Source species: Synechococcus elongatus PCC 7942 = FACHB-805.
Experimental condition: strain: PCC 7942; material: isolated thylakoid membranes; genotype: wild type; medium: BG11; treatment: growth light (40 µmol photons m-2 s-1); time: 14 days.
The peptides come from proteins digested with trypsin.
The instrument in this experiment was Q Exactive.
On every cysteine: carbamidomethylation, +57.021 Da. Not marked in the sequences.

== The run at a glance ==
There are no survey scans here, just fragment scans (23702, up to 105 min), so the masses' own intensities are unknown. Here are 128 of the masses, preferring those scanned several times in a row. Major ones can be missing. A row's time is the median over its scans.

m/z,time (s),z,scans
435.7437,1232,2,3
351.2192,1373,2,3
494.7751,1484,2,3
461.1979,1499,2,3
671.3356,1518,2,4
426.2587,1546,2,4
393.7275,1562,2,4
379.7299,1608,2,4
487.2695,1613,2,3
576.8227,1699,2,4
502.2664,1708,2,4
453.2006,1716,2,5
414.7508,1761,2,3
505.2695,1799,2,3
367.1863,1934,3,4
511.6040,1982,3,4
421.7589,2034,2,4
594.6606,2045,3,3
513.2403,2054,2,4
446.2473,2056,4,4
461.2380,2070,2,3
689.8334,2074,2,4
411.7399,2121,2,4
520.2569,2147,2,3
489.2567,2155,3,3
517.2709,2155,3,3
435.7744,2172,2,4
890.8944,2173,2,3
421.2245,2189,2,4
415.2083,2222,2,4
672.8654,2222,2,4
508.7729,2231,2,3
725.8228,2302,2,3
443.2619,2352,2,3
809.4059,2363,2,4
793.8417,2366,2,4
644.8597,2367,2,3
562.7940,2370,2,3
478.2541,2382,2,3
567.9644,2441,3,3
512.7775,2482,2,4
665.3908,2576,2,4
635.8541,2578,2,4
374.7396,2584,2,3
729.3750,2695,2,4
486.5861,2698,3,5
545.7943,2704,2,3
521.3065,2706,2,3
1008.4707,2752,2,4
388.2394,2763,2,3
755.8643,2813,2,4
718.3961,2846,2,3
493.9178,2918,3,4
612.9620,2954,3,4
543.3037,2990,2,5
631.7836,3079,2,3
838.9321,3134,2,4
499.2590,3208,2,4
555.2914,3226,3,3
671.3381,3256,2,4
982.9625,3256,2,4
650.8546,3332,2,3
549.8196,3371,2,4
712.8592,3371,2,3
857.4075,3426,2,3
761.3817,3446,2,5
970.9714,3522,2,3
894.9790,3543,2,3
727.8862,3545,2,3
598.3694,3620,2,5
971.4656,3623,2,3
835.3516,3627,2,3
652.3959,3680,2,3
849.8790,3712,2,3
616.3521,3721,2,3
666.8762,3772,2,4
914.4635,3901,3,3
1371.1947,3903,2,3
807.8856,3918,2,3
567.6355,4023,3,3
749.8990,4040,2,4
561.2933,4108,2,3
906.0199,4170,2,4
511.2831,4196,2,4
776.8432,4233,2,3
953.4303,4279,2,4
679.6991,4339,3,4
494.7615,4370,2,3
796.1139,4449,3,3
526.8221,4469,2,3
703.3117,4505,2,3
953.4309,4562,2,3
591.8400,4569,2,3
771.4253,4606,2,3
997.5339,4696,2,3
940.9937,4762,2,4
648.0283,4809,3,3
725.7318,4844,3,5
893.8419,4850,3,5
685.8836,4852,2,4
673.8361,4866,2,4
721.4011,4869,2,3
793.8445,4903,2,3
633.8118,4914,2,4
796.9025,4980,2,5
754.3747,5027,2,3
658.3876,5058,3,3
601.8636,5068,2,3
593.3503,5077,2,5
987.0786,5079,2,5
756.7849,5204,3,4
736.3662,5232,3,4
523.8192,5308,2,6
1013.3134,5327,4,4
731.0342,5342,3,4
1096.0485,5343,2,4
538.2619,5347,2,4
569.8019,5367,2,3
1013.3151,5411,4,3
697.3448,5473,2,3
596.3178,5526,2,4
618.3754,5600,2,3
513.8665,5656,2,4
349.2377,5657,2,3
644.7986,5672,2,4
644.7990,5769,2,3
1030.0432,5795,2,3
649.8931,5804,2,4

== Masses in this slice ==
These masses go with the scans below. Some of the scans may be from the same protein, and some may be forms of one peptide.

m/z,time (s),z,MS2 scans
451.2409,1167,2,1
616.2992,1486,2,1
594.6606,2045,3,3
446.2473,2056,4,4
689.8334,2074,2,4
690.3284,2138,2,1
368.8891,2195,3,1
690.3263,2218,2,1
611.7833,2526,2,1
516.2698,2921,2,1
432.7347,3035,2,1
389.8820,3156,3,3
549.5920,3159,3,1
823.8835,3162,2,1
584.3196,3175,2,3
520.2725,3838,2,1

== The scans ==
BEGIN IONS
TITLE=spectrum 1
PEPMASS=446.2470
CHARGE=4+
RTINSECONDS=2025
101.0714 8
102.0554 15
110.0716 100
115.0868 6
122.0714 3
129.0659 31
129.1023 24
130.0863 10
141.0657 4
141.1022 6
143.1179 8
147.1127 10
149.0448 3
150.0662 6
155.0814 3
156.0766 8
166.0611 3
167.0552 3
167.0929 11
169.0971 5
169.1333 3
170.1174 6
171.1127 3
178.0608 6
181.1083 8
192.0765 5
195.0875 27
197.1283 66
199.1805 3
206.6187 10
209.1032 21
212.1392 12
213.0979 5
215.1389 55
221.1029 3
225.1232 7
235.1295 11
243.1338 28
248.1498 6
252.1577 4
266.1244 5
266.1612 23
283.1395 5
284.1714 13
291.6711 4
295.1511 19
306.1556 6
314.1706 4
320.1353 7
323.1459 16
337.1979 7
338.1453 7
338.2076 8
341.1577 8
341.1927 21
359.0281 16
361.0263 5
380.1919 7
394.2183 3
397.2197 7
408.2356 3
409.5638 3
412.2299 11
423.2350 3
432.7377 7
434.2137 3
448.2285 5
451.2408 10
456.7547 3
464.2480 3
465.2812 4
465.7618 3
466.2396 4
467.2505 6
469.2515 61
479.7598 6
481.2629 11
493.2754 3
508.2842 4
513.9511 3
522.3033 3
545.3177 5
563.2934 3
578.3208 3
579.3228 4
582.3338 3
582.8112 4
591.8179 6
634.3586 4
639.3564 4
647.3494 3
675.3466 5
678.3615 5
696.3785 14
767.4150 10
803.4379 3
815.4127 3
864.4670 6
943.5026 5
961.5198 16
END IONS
Potential peptides: {"EILEAHKPPAGGLGAGHK": "very high, 99%"}
Protein: Photosystem I P700 chlorophyll a apoprotein A2 (psaB, Q31LJ1)
Ions assigned: 110.0716: imm H, 469.2515: y5, 215.1389: a2, 129.0659: internal-AG, 243.1338: b2, 195.0875: internal-GH, 129.1023: y1-18, 266.1612: y2-18, 209.1032: internal-AH, 341.1927: y3, 323.1459: internal-GAGH, 961.5198: y11, 102.0554: a1, 696.3785: y8, 284.1714: y2, 167.0929: internal-GH-28, 481.2629: y11^2+, 235.1295: y5^2+, 412.2299: y4, 147.1127: y1, 767.4150: y9, 451.2408: b8-17^2+, 206.6187: y4^2+, 130.0863: y1-17, 143.1179: internal-GL-28, 101.0714: internal-AG-28, 181.1083: internal-AH-28, 338.2076: b3-18, 225.1232: b2-18, 380.1919: internal-PPAGG, 320.1353: internal-EAH-18, 432.7377: y10^2+, 337.1979: internal-AHK, 338.1453: internal-EAH, 591.8179: b12-18^2+, 467.2505: b4-18, 141.1022: internal-PA-28, 864.4670: y10, 675.3466: b6-18, 169.0971: internal-PA, 266.1244: internal-AGH, 283.1395: internal-PAGG, 466.2396: internal-EAHK, 508.2842: b9^2+, 291.6711: y6^2+, 314.1706: internal-LEA, 639.3564: y7, 513.9511: y16^3+, 493.2754: internal-PPAGGL, 582.3338: y6, 409.5638: y13^3+, 394.2183: y4-18, 171.1127: internal-GL, 803.4379: b7-18

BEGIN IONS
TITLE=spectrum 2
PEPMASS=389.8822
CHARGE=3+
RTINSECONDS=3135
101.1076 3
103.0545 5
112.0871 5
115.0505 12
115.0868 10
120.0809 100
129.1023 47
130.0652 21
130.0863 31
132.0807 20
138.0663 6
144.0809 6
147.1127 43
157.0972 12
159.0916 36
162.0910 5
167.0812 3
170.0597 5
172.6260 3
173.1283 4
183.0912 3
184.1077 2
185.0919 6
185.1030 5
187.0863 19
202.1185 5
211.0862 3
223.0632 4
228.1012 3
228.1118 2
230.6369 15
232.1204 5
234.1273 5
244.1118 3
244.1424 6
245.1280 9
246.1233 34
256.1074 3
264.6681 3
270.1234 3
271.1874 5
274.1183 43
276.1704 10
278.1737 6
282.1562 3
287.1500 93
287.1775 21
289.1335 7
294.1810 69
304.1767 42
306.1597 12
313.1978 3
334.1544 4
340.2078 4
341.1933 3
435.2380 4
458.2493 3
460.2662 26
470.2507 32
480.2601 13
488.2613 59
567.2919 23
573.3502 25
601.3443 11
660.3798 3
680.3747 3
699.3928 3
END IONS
Potential peptides: {"FRPSLSWFK": "very high, 99%"}
Protein: Photosystem I P700 chlorophyll a apoprotein A2 (psaB, Q31LJ1)
Ions assigned: 120.0809: imm F, 287.1500: b2-17, 294.1810: y2, 488.2613: b4, 129.1023: y1-18, 274.1183: internal-SW, 147.1127: y1, 304.1767: b2, 159.0916: imm W, 246.1233: internal-SW-28, 470.2507: b4-18, 130.0863: y1-17, 460.2662: a4, 573.3502: a5, 567.2919: y4, 480.2601: y3, 306.1597: internal-WF-28, 157.0972: internal-PS-28, 601.3443: b5, 276.1704: y2-18, 185.0919: internal-PS, 144.0809: b2-17^2+, 112.0871: imm R-17, 232.1204: y3-17^2+, 334.1544: internal-WF, 680.3747: y5, 256.1074: internal-SW-18, 101.1076: imm K, 167.0812: internal-PS-18, 341.1933: internal-RPS

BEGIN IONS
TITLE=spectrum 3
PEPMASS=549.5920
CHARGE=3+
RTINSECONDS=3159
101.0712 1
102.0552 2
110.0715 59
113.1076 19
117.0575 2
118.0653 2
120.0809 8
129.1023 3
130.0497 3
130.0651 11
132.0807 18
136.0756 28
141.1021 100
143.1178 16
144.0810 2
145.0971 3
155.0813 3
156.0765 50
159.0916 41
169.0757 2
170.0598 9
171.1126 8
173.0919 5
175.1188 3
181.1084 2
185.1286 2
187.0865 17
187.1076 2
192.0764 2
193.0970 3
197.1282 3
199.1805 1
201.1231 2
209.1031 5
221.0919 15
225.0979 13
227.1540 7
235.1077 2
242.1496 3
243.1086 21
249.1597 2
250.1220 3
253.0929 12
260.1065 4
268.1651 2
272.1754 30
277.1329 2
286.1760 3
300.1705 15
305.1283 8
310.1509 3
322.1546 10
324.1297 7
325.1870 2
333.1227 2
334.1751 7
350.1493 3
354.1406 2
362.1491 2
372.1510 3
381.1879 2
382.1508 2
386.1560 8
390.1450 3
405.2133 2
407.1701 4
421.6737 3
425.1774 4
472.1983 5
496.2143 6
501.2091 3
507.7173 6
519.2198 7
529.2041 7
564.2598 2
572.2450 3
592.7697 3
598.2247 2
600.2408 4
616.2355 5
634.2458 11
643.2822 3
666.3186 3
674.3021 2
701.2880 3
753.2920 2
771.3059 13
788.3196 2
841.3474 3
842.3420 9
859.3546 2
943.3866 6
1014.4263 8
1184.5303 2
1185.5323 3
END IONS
Potential peptides: {"IWYGIATAHDFESH": "very high, 98%"}
Protein: Photosystem I P700 chlorophyll a apoprotein A2 (psaB, Q31LJ1)
Ions assigned: 110.0715: imm H, 156.0765: y1, 159.0916: imm W, 272.1754: a2, 136.0756: imm Y, 243.1086: y2, 143.1178: internal-GI-28, 300.1705: b2, 221.0919: internal-YG, 771.3059: y6, 225.0979: y2-18, 253.0929: internal-HD, 634.2458: y5, 322.1546: internal-WY-28, 842.3420: y7, 386.1560: y6^2+, 120.0809: imm F, 171.1126: internal-GI, 1014.4263: y9, 334.1751: internal-YGI, 519.2198: y4, 529.2041: internal-HDFE, 324.1297: internal-AHD, 943.3866: y8, 507.7173: y9^2+, 472.1983: y8^2+, 173.0919: internal-AT, 209.1031: internal-AH, 616.2355: y5-18, 407.1701: internal-WYG, 425.1774: internal-TAHD, 242.1496: internal-GIA, 350.1493: internal-WY, 286.1760: internal-IAT, 592.7697: y11^2+, 1185.5323: y11 iso1, 310.1509: internal-TAH, 372.1510: y3, 193.0970: internal-YG-28, 155.0813: internal-AT-18, 421.6737: y7^2+, 145.0971: internal-AT-28, 501.2091: y4-18, 674.3021: y12^2+, 181.1084: internal-AH-28, 185.1286: internal-IA, 1184.5303: y11, 564.2598: y10^2+, 354.1406: y3-18, 102.0552: imm E, 381.1879: internal-ATAH, 268.1651: internal-IAT-18, 753.2920: y6-18, 405.2133: internal-YGIA

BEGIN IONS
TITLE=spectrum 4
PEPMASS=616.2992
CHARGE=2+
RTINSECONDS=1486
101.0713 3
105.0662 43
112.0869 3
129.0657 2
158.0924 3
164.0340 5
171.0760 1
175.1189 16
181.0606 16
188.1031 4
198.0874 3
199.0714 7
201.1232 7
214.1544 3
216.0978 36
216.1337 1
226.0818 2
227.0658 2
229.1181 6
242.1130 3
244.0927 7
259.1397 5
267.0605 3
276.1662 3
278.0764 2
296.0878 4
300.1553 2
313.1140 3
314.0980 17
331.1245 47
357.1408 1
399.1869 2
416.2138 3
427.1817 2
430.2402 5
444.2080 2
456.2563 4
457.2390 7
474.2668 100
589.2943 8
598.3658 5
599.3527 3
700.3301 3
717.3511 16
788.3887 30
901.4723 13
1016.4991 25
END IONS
Potential peptides: {"SQDLAQDPTTR": "very high, 99%"}
Protein: Photosystem I P700 chlorophyll a apoprotein A2 (psaB, Q31LJ1)
Ions assigned: 474.2668: y4, 331.1245: b3, 216.0978: b2, 788.3887: y7, 1016.4991: y9, 314.0980: b3-17, 717.3511: y6, 175.1189: y1, 901.4723: y8, 589.2943: y5, 244.0927: internal-QD, 201.1232: internal-DL-28, 457.2390: y4-17, 199.0714: b2-17, 229.1181: internal-DL, 259.1397: y2-17, 456.2563: y4-18, 188.1031: a2, 101.0713: imm Q, 198.0874: b2-18, 158.0924: y1-17, 700.3301: y6-17, 313.1140: b3-18, 112.0869: imm R-17, 276.1662: y2, 416.2138: a4, 300.1553: internal-DLA, 444.2080: b4, 427.1817: b4-17

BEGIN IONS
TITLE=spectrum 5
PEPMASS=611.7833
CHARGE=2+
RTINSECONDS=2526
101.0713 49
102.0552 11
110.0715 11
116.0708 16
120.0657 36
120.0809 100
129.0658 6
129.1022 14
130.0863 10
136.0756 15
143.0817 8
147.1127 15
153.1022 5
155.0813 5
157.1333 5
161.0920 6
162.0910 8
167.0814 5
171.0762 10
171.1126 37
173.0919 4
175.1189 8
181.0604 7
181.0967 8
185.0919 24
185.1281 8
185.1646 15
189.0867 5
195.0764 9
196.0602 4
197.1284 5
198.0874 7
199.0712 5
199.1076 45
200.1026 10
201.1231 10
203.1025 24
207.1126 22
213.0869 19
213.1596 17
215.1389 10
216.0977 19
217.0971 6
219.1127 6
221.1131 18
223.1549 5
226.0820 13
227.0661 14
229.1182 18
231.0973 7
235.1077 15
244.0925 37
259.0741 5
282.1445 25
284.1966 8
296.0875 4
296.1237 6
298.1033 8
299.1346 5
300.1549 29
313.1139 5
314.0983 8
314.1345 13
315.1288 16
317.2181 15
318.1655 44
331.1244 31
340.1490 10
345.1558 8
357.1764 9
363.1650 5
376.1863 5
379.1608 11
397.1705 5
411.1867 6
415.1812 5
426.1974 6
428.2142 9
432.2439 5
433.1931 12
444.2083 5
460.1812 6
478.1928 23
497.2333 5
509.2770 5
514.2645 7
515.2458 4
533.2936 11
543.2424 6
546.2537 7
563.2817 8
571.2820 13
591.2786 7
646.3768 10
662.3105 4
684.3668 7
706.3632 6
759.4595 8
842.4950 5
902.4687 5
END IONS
Potential peptides: {"FSQDLAQDPTT": "very high, 99%"}
Protein: Photosystem I P700 chlorophyll a apoprotein A2 (psaB, Q31LJ1)
Ions assigned: 120.0809: imm F, 101.0713: imm Q, 318.1655: y3, 120.0657: y1, 331.1244: internal-SQD, 300.1549: y3-18, 203.1025: y2-18, 478.1928: b4, 207.1126: a2, 221.1131: y2, 315.1288: internal-AQD, 235.1077: b2, 314.1345: internal-DPT, 433.1931: y4, 102.0552: y1-18, 428.2142: internal-QDLA, 357.1764: internal-QDL, 563.2817: a5, 345.1558: b3-18, 591.2786: b5, 543.2424: y5-18, 296.1237: internal-DPT-18, 217.0971: b2-18, 460.1812: b4-18, 313.1139: internal-SQD-18, 444.2083: internal-SQDL, 363.1650: b3, 415.1812: y4-18, 662.3105: b6

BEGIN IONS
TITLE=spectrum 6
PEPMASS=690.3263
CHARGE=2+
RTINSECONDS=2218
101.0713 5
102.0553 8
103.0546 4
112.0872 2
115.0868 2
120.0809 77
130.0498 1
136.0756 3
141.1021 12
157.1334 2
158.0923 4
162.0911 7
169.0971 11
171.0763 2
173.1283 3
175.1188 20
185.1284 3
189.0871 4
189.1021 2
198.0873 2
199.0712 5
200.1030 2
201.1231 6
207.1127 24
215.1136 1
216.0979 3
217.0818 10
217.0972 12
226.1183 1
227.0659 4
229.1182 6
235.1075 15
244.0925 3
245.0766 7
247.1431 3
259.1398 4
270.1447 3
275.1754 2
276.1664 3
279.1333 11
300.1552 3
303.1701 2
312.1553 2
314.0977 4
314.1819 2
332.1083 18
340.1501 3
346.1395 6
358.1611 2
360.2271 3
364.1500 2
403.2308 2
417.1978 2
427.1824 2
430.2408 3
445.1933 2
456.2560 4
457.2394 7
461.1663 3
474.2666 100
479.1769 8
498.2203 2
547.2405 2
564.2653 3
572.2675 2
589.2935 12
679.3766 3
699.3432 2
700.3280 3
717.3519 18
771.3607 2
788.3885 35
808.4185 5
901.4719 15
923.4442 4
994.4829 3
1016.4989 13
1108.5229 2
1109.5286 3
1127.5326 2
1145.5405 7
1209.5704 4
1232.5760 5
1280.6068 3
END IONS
Against scan 4, the neutral mass is about 148.05 Da heavier. Shared peaks include scan 4's y1, y2, y4, y5, y6, y7, y8 and y9. Moved by the same mass: scan 4's b2 to 364.1500 (b3 here), b3 to 479.1769 (b4 here).
Potential peptides: {"FSQ[Deamidated]DLAQDPTTR": "very high, 99%"}
Protein: Photosystem I P700 chlorophyll a apoprotein A2 (psaB, Q31LJ1)
Ions assigned: 474.2666: y4, 120.0809: imm F, 788.3885: y7, 207.1127: a2, 175.1188: y1, 717.3519: y6, 332.1083: internal-SQ[Deamidated]D, 235.1075: b2, 901.4719: y8, 1016.4989: y9, 217.0972: b2-18, 589.2935: y5, 217.0818: internal-SQ[Deamidated], 479.1769: b4, 245.0766: internal-Q[Deamidated]D, 457.2394: y4-17, 1145.5405: y10, 229.1182: internal-DL, 201.1231: internal-DL-28, 346.1395: b3-18, 101.0713: imm Q, 199.0712: internal-SQ[Deamidated]-18, 1232.5760: y11, 189.0871: internal-SQ[Deamidated]-28, 158.0923: y1-17, 456.2560: y4-18, 314.0977: internal-SQ[Deamidated]D-18, 259.1398: y2-17, 185.1284: internal-LA, 300.1552: internal-DLA, 244.0925: internal-QD, 564.2653: y10-18^2+, 700.3280: y6-17, 216.0979: internal-QD-28, 276.1664: y2, 461.1663: b4-18, 157.1334: internal-LA-28, 112.0872: imm R-17, 572.2675: y5-17, 445.1933: internal-SQ[Deamidated]DL, 200.1030: internal-AQ, 358.1611: internal-Q[Deamidated]DL, 1127.5326: y10-18, 771.3607: y7-17, 699.3432: y6-18, 364.1500: b3

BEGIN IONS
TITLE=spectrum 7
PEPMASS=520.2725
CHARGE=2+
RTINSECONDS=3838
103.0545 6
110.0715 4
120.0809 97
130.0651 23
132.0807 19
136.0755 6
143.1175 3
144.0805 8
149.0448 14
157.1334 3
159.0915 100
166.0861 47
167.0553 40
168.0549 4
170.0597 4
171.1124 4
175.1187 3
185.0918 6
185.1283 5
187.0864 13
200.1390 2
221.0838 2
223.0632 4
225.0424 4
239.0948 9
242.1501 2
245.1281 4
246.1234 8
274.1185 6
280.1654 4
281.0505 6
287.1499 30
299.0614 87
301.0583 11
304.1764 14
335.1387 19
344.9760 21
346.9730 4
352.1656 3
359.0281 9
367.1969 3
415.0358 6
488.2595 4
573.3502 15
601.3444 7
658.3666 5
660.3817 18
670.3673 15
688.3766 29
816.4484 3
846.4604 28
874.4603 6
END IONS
Compared with scan 2, this peptide measures about 128.09 Da lighter. Recurring here: scan 2's b2, b4 and b5. Shifted by that mass: that scan's y2 to 166.0861 (y1 here), y3 to 352.1656 (y2 here).
Potential peptides: {"FRPSLSWF": "very high, 98%"}
Protein: Photosystem I P700 chlorophyll a apoprotein A2 (psaB, Q31LJ1)
Ions assigned: 159.0915: imm W, 120.0809: imm F, 166.0861: y1, 287.1499: b2-17, 688.3766: b6, 846.4604: a7, 660.3817: a6, 573.3502: a5, 670.3673: b6-18, 304.1764: b2, 246.1234: internal-SW-28, 601.3444: b5, 874.4603: b7, 274.1185: internal-SW, 185.0918: internal-PS, 488.2595: b4, 352.1656: y2

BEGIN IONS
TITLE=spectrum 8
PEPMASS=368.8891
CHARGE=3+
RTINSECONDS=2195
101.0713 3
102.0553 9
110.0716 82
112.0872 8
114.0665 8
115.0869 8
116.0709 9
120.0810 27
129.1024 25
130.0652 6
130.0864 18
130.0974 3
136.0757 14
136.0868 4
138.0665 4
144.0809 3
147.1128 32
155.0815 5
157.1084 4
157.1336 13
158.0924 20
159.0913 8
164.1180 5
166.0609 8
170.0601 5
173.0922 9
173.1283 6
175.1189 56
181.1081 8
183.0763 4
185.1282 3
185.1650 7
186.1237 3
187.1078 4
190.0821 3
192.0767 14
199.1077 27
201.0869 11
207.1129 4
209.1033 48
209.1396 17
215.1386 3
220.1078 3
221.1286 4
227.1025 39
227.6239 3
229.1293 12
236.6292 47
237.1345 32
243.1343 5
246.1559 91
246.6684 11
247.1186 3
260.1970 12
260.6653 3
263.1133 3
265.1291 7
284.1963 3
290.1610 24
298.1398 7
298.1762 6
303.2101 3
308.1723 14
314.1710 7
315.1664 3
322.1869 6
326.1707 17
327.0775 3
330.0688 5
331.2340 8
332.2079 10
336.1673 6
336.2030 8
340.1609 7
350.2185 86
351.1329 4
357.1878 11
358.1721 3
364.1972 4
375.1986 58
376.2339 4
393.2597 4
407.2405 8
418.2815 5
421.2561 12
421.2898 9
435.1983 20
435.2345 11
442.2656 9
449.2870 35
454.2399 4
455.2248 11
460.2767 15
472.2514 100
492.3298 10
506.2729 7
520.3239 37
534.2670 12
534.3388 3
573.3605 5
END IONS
Potential peptides: {"LVHVAIPEAR": "very high, 99%"}
Protein: Photosystem I P700 chlorophyll a apoprotein A2 (psaB, Q31LJ1)
Ions assigned: 472.2514: y4, 246.1559: y2, 350.2185: b3, 110.0716: imm H, 375.1986: y3, 175.1189: y1, 236.6292: y4^2+, 227.1025: internal-PE, 520.3239: b5, 449.2870: b4, 237.1345: internal-VH, 199.1077: internal-PE-28, 158.0924: y1-17, 209.1396: internal-VH-28, 308.1723: internal-HVA, 157.1336: internal-AI-28, 229.1293: y2-17, 421.2561: internal-HVAI, 201.0869: internal-EA, 455.2248: y4-17, 357.1878: y3-18, 492.3298: a5, 332.2079: b3-18, 421.2898: a4, 102.0553: imm E, 173.0922: internal-EA-28, 336.2030: internal-VHV, 112.0872: imm R-17, 407.2405: internal-VHVA, 298.1398: internal-PEA, 185.1650: a2, 454.2399: y4-18, 183.0763: internal-EA-18, 157.1084: y1-18, 284.1963: internal-VAI, 227.6239: y4-18^2+, 358.1721: y3-17, 260.6653: b5^2+, 185.1282: internal-AI

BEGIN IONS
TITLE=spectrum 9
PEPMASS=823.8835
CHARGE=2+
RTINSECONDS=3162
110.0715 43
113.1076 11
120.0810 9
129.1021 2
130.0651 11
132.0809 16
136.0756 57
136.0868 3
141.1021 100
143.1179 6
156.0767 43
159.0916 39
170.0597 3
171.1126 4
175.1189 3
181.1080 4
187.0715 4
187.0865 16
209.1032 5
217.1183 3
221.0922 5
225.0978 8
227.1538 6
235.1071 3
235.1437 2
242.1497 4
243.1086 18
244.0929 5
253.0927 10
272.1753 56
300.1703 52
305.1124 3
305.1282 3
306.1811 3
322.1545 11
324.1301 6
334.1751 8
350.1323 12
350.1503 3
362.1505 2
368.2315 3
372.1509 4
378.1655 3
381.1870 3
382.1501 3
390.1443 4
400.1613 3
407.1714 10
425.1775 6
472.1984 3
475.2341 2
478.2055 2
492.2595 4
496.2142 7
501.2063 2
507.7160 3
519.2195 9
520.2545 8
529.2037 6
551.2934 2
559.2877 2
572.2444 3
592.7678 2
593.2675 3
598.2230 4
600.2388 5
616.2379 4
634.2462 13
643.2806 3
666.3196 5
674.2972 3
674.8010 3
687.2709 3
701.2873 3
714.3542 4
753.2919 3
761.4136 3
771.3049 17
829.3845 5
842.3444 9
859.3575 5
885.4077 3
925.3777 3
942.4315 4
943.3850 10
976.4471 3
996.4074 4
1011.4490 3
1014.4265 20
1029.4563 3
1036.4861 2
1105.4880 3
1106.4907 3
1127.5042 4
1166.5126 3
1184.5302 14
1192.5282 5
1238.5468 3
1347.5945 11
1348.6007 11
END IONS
Same neutral mass as scan 3, in a different charge state and at about the same time. The peaks in common include that scan's y7, y8, y8^2+, y9, y9^2+, y11, y11^2+ and y12^2+.
Potential peptides: {"IWYGIATAHDFESH": "very high, 99%"}
Protein: Photosystem I P700 chlorophyll a apoprotein A2 (psaB, Q31LJ1)
Ions assigned: 136.0756: imm Y, 272.1753: a2, 300.1703: b2, 110.0715: imm H, 156.0767: y1, 159.0916: imm W, 1014.4265: y9, 243.1086: y2, 771.3049: y6, 1184.5302: y11, 634.2462: y5, 1348.6007: y12 iso1, 1347.5945: y12, 322.1545: internal-WY-28, 407.1714: internal-WYG, 943.3850: y8, 253.0927: internal-HD, 842.3444: y7, 519.2195: y4, 120.0810: imm F, 334.1751: internal-YGI, 520.2545: b4, 225.0978: y2-18, 529.2037: internal-HDFE, 324.1301: internal-AHD, 425.1775: internal-TAHD, 143.1179: internal-GI-28, 221.0922: internal-YG, 209.1032: internal-AH, 616.2379: y5-18, 242.1497: internal-GIA, 372.1509: y3, 171.1126: internal-GI, 1127.5042: y10, 996.4074: y9-18, 492.2595: a4, 181.1080: internal-AH-28, 350.1503: internal-WY, 400.1613: internal-HDF, 753.2919: y6-18, 674.8010: y12^2+ iso1, 381.1870: internal-ATAH, 674.2972: y12^2+, 507.7160: y9^2+, 472.1984: y8^2+, 1166.5126: y11-18, 925.3777: y8-18, 593.2675: y11^2+ iso1, 592.7678: y11^2+, 501.2063: y4-18

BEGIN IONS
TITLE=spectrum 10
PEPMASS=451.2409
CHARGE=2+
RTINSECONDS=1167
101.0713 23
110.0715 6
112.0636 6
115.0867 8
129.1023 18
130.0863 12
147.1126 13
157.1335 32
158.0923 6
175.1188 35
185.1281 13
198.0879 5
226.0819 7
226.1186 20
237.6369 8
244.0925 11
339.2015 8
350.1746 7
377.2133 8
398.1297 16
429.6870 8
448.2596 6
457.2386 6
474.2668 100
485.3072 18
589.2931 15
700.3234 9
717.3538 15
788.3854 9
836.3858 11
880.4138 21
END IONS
Against scan 4, this peptide measures about 330.12 Da lighter. Recurring here: that scan's y1, y4, y5, y6 and y7.
Potential peptides: {"LAQDPTTR": "very high, 99%"}
Protein: Photosystem I P700 chlorophyll a apoprotein A2 (psaB, Q31LJ1)
Ions assigned: 474.2668: y4, 175.1188: y1, 157.1335: a2, 101.0713: imm Q, 717.3538: y6, 589.2931: y5, 185.1281: b2, 244.0925: internal-QD, 788.3854: y7, 700.3234: y6-17, 377.2133: y3, 237.6369: y4^2+, 350.1746: y6-18^2+, 457.2386: y4-17, 158.0923: y1-17

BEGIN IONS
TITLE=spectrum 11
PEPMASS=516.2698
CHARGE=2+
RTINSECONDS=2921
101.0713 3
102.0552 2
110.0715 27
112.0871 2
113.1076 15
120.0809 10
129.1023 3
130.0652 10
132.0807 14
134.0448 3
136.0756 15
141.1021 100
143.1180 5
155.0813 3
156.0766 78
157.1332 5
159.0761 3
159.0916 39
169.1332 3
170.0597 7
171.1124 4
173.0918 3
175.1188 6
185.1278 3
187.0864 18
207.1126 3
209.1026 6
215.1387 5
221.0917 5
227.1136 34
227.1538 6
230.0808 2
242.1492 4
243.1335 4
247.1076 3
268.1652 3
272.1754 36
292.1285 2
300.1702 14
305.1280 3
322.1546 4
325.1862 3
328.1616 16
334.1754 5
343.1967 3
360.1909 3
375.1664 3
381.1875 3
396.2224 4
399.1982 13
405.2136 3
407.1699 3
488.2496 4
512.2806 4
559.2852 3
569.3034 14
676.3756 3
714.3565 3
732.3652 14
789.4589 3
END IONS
Against scan 9, the neutral mass is about 615.23 Da lighter. Shared peaks include that scan's b2 and y1. Shifted by that mass: scan 9's y7 to 227.1136 (y2 here), y8 to 328.1616 (y3 here), y9 to 399.1982 (y4 here), y10 to 512.2806 (y5 here), y11 to 569.3034 (y6 here).
Potential peptides: {"IWYGIATAH": "very high, 99%"}
Protein: Photosystem I P700 chlorophyll a apoprotein A2 (psaB, Q31LJ1)
Ions assigned: 156.0766: y1, 159.0916: imm W, 272.1754: a2, 227.1136: y2, 110.0715: imm H, 328.1616: y3, 136.0756: imm Y, 732.3652: y7, 569.3034: y6, 300.1702: b2, 399.1982: y4, 209.1026: y2-18, 221.0917: internal-YG, 143.1180: internal-GI-28, 157.1332: internal-IA-28, 334.1754: internal-YGI, 242.1492: internal-GIA, 171.1124: internal-GI, 512.2806: y5, 155.0813: internal-AT-18, 173.0918: internal-AT, 405.2136: internal-YGIA, 407.1699: internal-WYG, 381.1875: y4-18, 343.1967: internal-GIAT, 714.3565: y7-18, 185.1278: internal-IA

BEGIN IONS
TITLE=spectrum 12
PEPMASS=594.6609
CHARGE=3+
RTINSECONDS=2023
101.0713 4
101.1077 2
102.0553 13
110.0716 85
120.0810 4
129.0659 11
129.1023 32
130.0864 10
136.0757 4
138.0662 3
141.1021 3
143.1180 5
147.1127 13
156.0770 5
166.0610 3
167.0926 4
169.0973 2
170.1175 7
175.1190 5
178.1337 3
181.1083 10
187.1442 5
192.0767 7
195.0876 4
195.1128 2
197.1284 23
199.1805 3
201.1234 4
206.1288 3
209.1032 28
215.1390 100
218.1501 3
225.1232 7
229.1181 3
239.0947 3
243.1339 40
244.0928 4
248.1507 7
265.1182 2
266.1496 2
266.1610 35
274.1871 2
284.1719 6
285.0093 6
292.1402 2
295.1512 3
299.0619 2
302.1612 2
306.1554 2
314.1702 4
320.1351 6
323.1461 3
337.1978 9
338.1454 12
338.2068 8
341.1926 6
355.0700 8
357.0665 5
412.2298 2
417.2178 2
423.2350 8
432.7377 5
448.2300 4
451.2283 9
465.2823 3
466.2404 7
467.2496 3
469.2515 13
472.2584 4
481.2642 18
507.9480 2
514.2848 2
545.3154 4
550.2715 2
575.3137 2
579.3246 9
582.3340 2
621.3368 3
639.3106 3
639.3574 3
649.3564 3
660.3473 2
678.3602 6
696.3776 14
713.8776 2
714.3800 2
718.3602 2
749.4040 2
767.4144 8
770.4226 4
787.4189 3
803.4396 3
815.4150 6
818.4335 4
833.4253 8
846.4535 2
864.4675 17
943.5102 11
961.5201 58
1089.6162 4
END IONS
Same neutral mass as scan 1, in a different charge state and at about the same time. The peaks in common include that scan's y6, y7, y8, y9, y10, y10^2+, y11 and y11^2+.
Potential peptides: {"EILEAHKPPAGGLGAGHK": "very high, 99%"}
Protein: Photosystem I P700 chlorophyll a apoprotein A2 (psaB, Q31LJ1)
Ions assigned: 215.1390: a2, 110.0716: imm H, 961.5201: y11, 243.1339: b2, 266.1610: y2-18, 129.1023: y1-18, 209.1032: internal-AH, 481.2642: y11^2+, 864.4675: y10, 696.3776: y8, 469.2515: y5, 147.1127: y1, 102.0553: a1, 338.1454: internal-EAH, 129.0659: internal-AG, 181.1083: internal-AH-28, 130.0864: y1-17, 337.1978: internal-AHK, 451.2283: internal-LEAH, 767.4144: y9, 338.2068: b3-18, 466.2404: internal-EAHK, 225.1232: b2-18, 320.1351: internal-EAH-18, 284.1719: y2, 341.1926: y3, 432.7377: y10^2+, 314.1702: internal-LEA, 1089.6162: y12, 818.4335: b17^2+, 195.0876: internal-GH, 770.4226: y16^2+, 167.0926: internal-GH-28, 101.0713: internal-AG-28, 545.3154: y12^2+, 803.4396: b7-18, 467.2496: b4-18, 649.3564: y14^2+, 323.1461: internal-GAGH, 639.3574: y7, 141.1021: internal-PA-28, 412.2298: y4, 169.0973: internal-PA, 714.3800: y15^2+ iso1, 101.1077: imm K, 195.1128: internal-PP, 582.3340: y6, 266.1496: internal-PPA, 713.8776: y15^2+

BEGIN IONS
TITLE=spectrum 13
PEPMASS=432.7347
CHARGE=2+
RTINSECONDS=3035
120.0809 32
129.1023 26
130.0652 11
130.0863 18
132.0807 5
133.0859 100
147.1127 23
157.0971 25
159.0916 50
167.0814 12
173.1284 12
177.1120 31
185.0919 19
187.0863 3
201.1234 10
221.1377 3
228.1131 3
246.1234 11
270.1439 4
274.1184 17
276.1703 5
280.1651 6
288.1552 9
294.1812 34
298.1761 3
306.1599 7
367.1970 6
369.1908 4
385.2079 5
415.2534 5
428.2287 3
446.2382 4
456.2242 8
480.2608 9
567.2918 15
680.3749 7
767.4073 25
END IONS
Against scan 2, the neutral mass is about 303.17 Da lighter. Shared peaks include scan 2's y1, y2, y3, y4 and y5. Moved by the same mass: scan 2's b4 to 185.0919 (b2 here), b5 to 298.1761 (b3 here).
Potential peptides: {"PSLSWFK": "very high, 99%"}
Protein: Photosystem I P700 chlorophyll a apoprotein A2 (psaB, Q31LJ1)
Ions assigned: 159.0916: imm W, 294.1812: y2, 120.0809: imm F, 129.1023: y1-18, 157.0971: a2, 767.4073: y6, 147.1127: y1, 185.0919: b2, 130.0863: y1-17, 274.1184: internal-SW, 567.2918: y4, 173.1284: internal-SL-28, 167.0814: b2-18, 246.1234: internal-SW-28, 201.1234: internal-SL, 288.1552: internal-SLS, 480.2608: y3, 680.3749: y5, 280.1651: b3-18, 367.1970: b4-18, 385.2079: b4, 276.1703: y2-18, 270.1439: internal-SLS-18, 298.1761: b3

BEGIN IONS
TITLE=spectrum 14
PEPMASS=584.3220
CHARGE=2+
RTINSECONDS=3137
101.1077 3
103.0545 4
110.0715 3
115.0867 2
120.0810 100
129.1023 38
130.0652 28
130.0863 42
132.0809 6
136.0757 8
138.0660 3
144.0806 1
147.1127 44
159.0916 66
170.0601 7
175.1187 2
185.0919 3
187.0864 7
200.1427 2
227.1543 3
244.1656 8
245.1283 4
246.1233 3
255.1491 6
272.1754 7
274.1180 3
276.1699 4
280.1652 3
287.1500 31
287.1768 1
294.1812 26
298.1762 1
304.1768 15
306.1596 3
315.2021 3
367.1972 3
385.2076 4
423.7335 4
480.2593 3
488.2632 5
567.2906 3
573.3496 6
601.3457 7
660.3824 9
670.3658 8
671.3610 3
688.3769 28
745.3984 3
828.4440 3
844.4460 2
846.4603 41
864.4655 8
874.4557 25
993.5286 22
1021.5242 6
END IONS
Same neutral mass as scan 2, at another charge and at about the same time. The peaks in common include that scan's b2, b4, b5, y1, y2, y3 and y4.
Potential peptides: {"FRPSLSWFK": "very high, 99%"}
Protein: Photosystem I P700 chlorophyll a apoprotein A2 (psaB, Q31LJ1)
Ions assigned: 120.0810: imm F, 159.0916: imm W, 147.1127: y1, 130.0863: y1-17, 846.4603: a7, 129.1023: y1-18, 287.1500: b2-17, 688.3769: b6, 294.1812: y2, 874.4557: b7, 993.5286: a8, 304.1768: b2, 660.3824: a6, 670.3658: b6-18, 864.4655: y7, 601.3457: b5, 573.3496: a5, 1021.5242: b8, 488.2632: b4, 276.1699: y2-18, 423.7335: y7-18^2+, 385.2076: internal-PSLS, 567.2906: y4, 274.1180: internal-SW, 185.0919: internal-PS, 280.1652: internal-PSL-18, 480.2593: y3, 246.1233: internal-SW-28, 101.1077: imm K, 298.1762: internal-PSL

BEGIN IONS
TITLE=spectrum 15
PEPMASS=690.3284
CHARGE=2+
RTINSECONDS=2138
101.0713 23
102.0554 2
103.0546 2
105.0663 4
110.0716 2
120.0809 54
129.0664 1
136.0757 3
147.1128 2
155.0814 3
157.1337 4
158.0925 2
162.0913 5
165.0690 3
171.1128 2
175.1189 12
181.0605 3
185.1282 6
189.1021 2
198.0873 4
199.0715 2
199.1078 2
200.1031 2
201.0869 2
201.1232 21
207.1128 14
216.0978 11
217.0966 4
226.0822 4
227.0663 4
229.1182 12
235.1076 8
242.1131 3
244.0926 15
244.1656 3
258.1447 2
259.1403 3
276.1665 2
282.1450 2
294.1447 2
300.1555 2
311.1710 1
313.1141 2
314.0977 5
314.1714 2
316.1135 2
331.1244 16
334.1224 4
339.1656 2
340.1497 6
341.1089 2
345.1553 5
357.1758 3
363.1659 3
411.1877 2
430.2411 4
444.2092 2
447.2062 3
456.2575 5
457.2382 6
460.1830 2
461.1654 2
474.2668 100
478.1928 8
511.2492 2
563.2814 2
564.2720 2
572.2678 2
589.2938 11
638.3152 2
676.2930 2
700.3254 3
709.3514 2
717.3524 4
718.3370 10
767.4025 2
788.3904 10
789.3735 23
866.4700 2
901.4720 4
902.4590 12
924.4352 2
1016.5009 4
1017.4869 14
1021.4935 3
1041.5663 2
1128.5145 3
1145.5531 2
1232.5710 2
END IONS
Same precursor as scan 6. A modification may sit on another residue here, which would move the fragments between the two sites. The peaks in common include scan 6's b2, y1, y2, y4, y5, y10 and y11.
Potential peptides: {"FSQDLAQ[Deamidated]DPTTR": "very high, 98%"}
Protein: Photosystem I P700 chlorophyll a apoprotein A2 (psaB, Q31LJ1)
Ions assigned: 474.2668: y4, 120.0809: imm F, 101.0713: imm Q, 789.3735: y7, 201.1232: internal-DL-28, 331.1244: internal-SQD, 244.0926: internal-QD, 207.1128: a2, 1017.4869: y9, 902.4590: y8, 175.1189: y1, 229.1182: internal-DL, 589.2938: y5, 216.0978: internal-SQ, 718.3370: y6, 235.1076: b2, 478.1928: b4, 457.2382: y4-17, 185.1282: internal-LA, 345.1553: b3-18, 456.2575: y4-18, 157.1337: internal-LA-28, 198.0873: internal-SQ-18, 217.0966: b2-18, 357.1758: internal-QDL, 259.1403: y2-17, 700.3254: y6-18, 1128.5145: y10-17, 363.1659: b3, 313.1141: internal-SQD-18, 201.0869: internal-AQ[Deamidated], 1232.5710: y11, 460.1830: b4-18, 300.1555: internal-DLA, 316.1135: internal-AQ[Deamidated]D, 572.2678: y5-17, 171.1128: internal-PT-28, 564.2720: y10-18^2+, 199.1078: internal-PT, 158.0925: y1-17, 276.1665: y2, 461.1654: b4-17, 444.2092: internal-SQDL, 1145.5531: y10, 314.1714: internal-LAQ[Deamidated]

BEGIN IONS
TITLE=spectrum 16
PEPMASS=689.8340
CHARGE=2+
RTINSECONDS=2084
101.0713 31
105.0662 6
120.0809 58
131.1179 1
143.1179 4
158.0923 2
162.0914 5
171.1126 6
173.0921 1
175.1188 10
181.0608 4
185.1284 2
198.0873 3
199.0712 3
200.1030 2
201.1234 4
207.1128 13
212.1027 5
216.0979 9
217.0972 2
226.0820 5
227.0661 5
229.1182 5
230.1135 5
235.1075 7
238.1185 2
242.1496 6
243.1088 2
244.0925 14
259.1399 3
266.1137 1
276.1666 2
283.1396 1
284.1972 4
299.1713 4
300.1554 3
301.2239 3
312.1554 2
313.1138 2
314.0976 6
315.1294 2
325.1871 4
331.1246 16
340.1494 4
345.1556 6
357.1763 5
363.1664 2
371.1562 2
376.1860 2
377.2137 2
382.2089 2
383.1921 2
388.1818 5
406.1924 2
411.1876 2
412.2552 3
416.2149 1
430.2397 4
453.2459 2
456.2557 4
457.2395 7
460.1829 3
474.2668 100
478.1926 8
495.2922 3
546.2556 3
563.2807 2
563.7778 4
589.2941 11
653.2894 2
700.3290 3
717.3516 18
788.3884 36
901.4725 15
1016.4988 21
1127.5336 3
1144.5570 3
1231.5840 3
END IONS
Compared with scan 6, this peptide measures about 0.98 Da lighter. Shared peaks include that scan's y1, y2, y4, y5, y6, y7, y8 and y9. Shifted by that mass: that scan's b3 to 363.1664, b4 to 478.1926, y10 to 1144.5570, y11 to 1231.5840.
Potential peptides: {"FSQDLAQDPTTR": "very high, 99%"}
Protein: Photosystem I P700 chlorophyll a apoprotein A2 (psaB, Q31LJ1)
Ions assigned: 474.2668: y4, 120.0809: imm F, 788.3884: y7, 101.0713: imm Q, 1016.4988: y9, 717.3516: y6, 331.1246: internal-SQD, 901.4725: y8, 244.0925: internal-QD, 207.1128: a2, 589.2941: y5, 175.1188: y1, 216.0979: internal-SQ, 478.1926: b4, 235.1075: b2, 457.2395: y4-17, 345.1556: b3-18, 357.1763: internal-QDL, 229.1182: internal-DL, 563.7778: y10-18^2+, 456.2557: y4-18, 201.1234: internal-DL-28, 198.0873: internal-SQ-18, 1231.5840: y11, 1144.5570: y10, 1127.5336: y10-17, 700.3290: y6-17, 460.1829: b4-18, 300.1554: internal-DLA, 259.1399: y2-17, 217.0972: b2-18, 276.1666: y2, 315.1294: internal-AQD, 377.2137: y3, 313.1138: internal-SQD-18, 363.1664: b3, 185.1284: internal-LA, 200.1030: internal-AQ, 158.0923: y1-17

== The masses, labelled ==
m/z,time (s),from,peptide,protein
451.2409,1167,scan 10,LAQDPTTR,psaB
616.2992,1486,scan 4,SQDLAQDPTTR,psaB
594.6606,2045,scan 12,EILEAHKPPAGGLGAGHK,psaB
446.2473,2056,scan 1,EILEAHKPPAGGLGAGHK,psaB
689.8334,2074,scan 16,FSQDLAQDPTTR,psaB
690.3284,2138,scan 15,FSQDLAQ[Deamidated]DPTTR,psaB
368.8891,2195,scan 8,LVHVAIPEAR,psaB
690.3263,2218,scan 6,FSQ[Deamidated]DLAQDPTTR,psaB
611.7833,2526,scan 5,FSQDLAQDPTT,psaB
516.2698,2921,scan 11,IWYGIATAH,psaB
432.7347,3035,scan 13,PSLSWFK,psaB
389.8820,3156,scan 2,FRPSLSWFK,psaB
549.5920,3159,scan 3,IWYGIATAHDFESH,psaB
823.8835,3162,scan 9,IWYGIATAHDFESH,psaB
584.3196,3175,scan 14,FRPSLSWFK,psaB
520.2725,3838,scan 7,FRPSLSWF,psaB

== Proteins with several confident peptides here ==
- Scans 1, 2, 3, 4, 5, 6, 7, 8, 9, 10, 11, 12, 13, 14, 15 and 16: 11 peptides of Photosystem I P700 chlorophyll a apoprotein A2 (psaB, Q31LJ1). These scans cover residues 8-19, 21-34, 161-169, 194-203 and 303-320 of its 734 residues.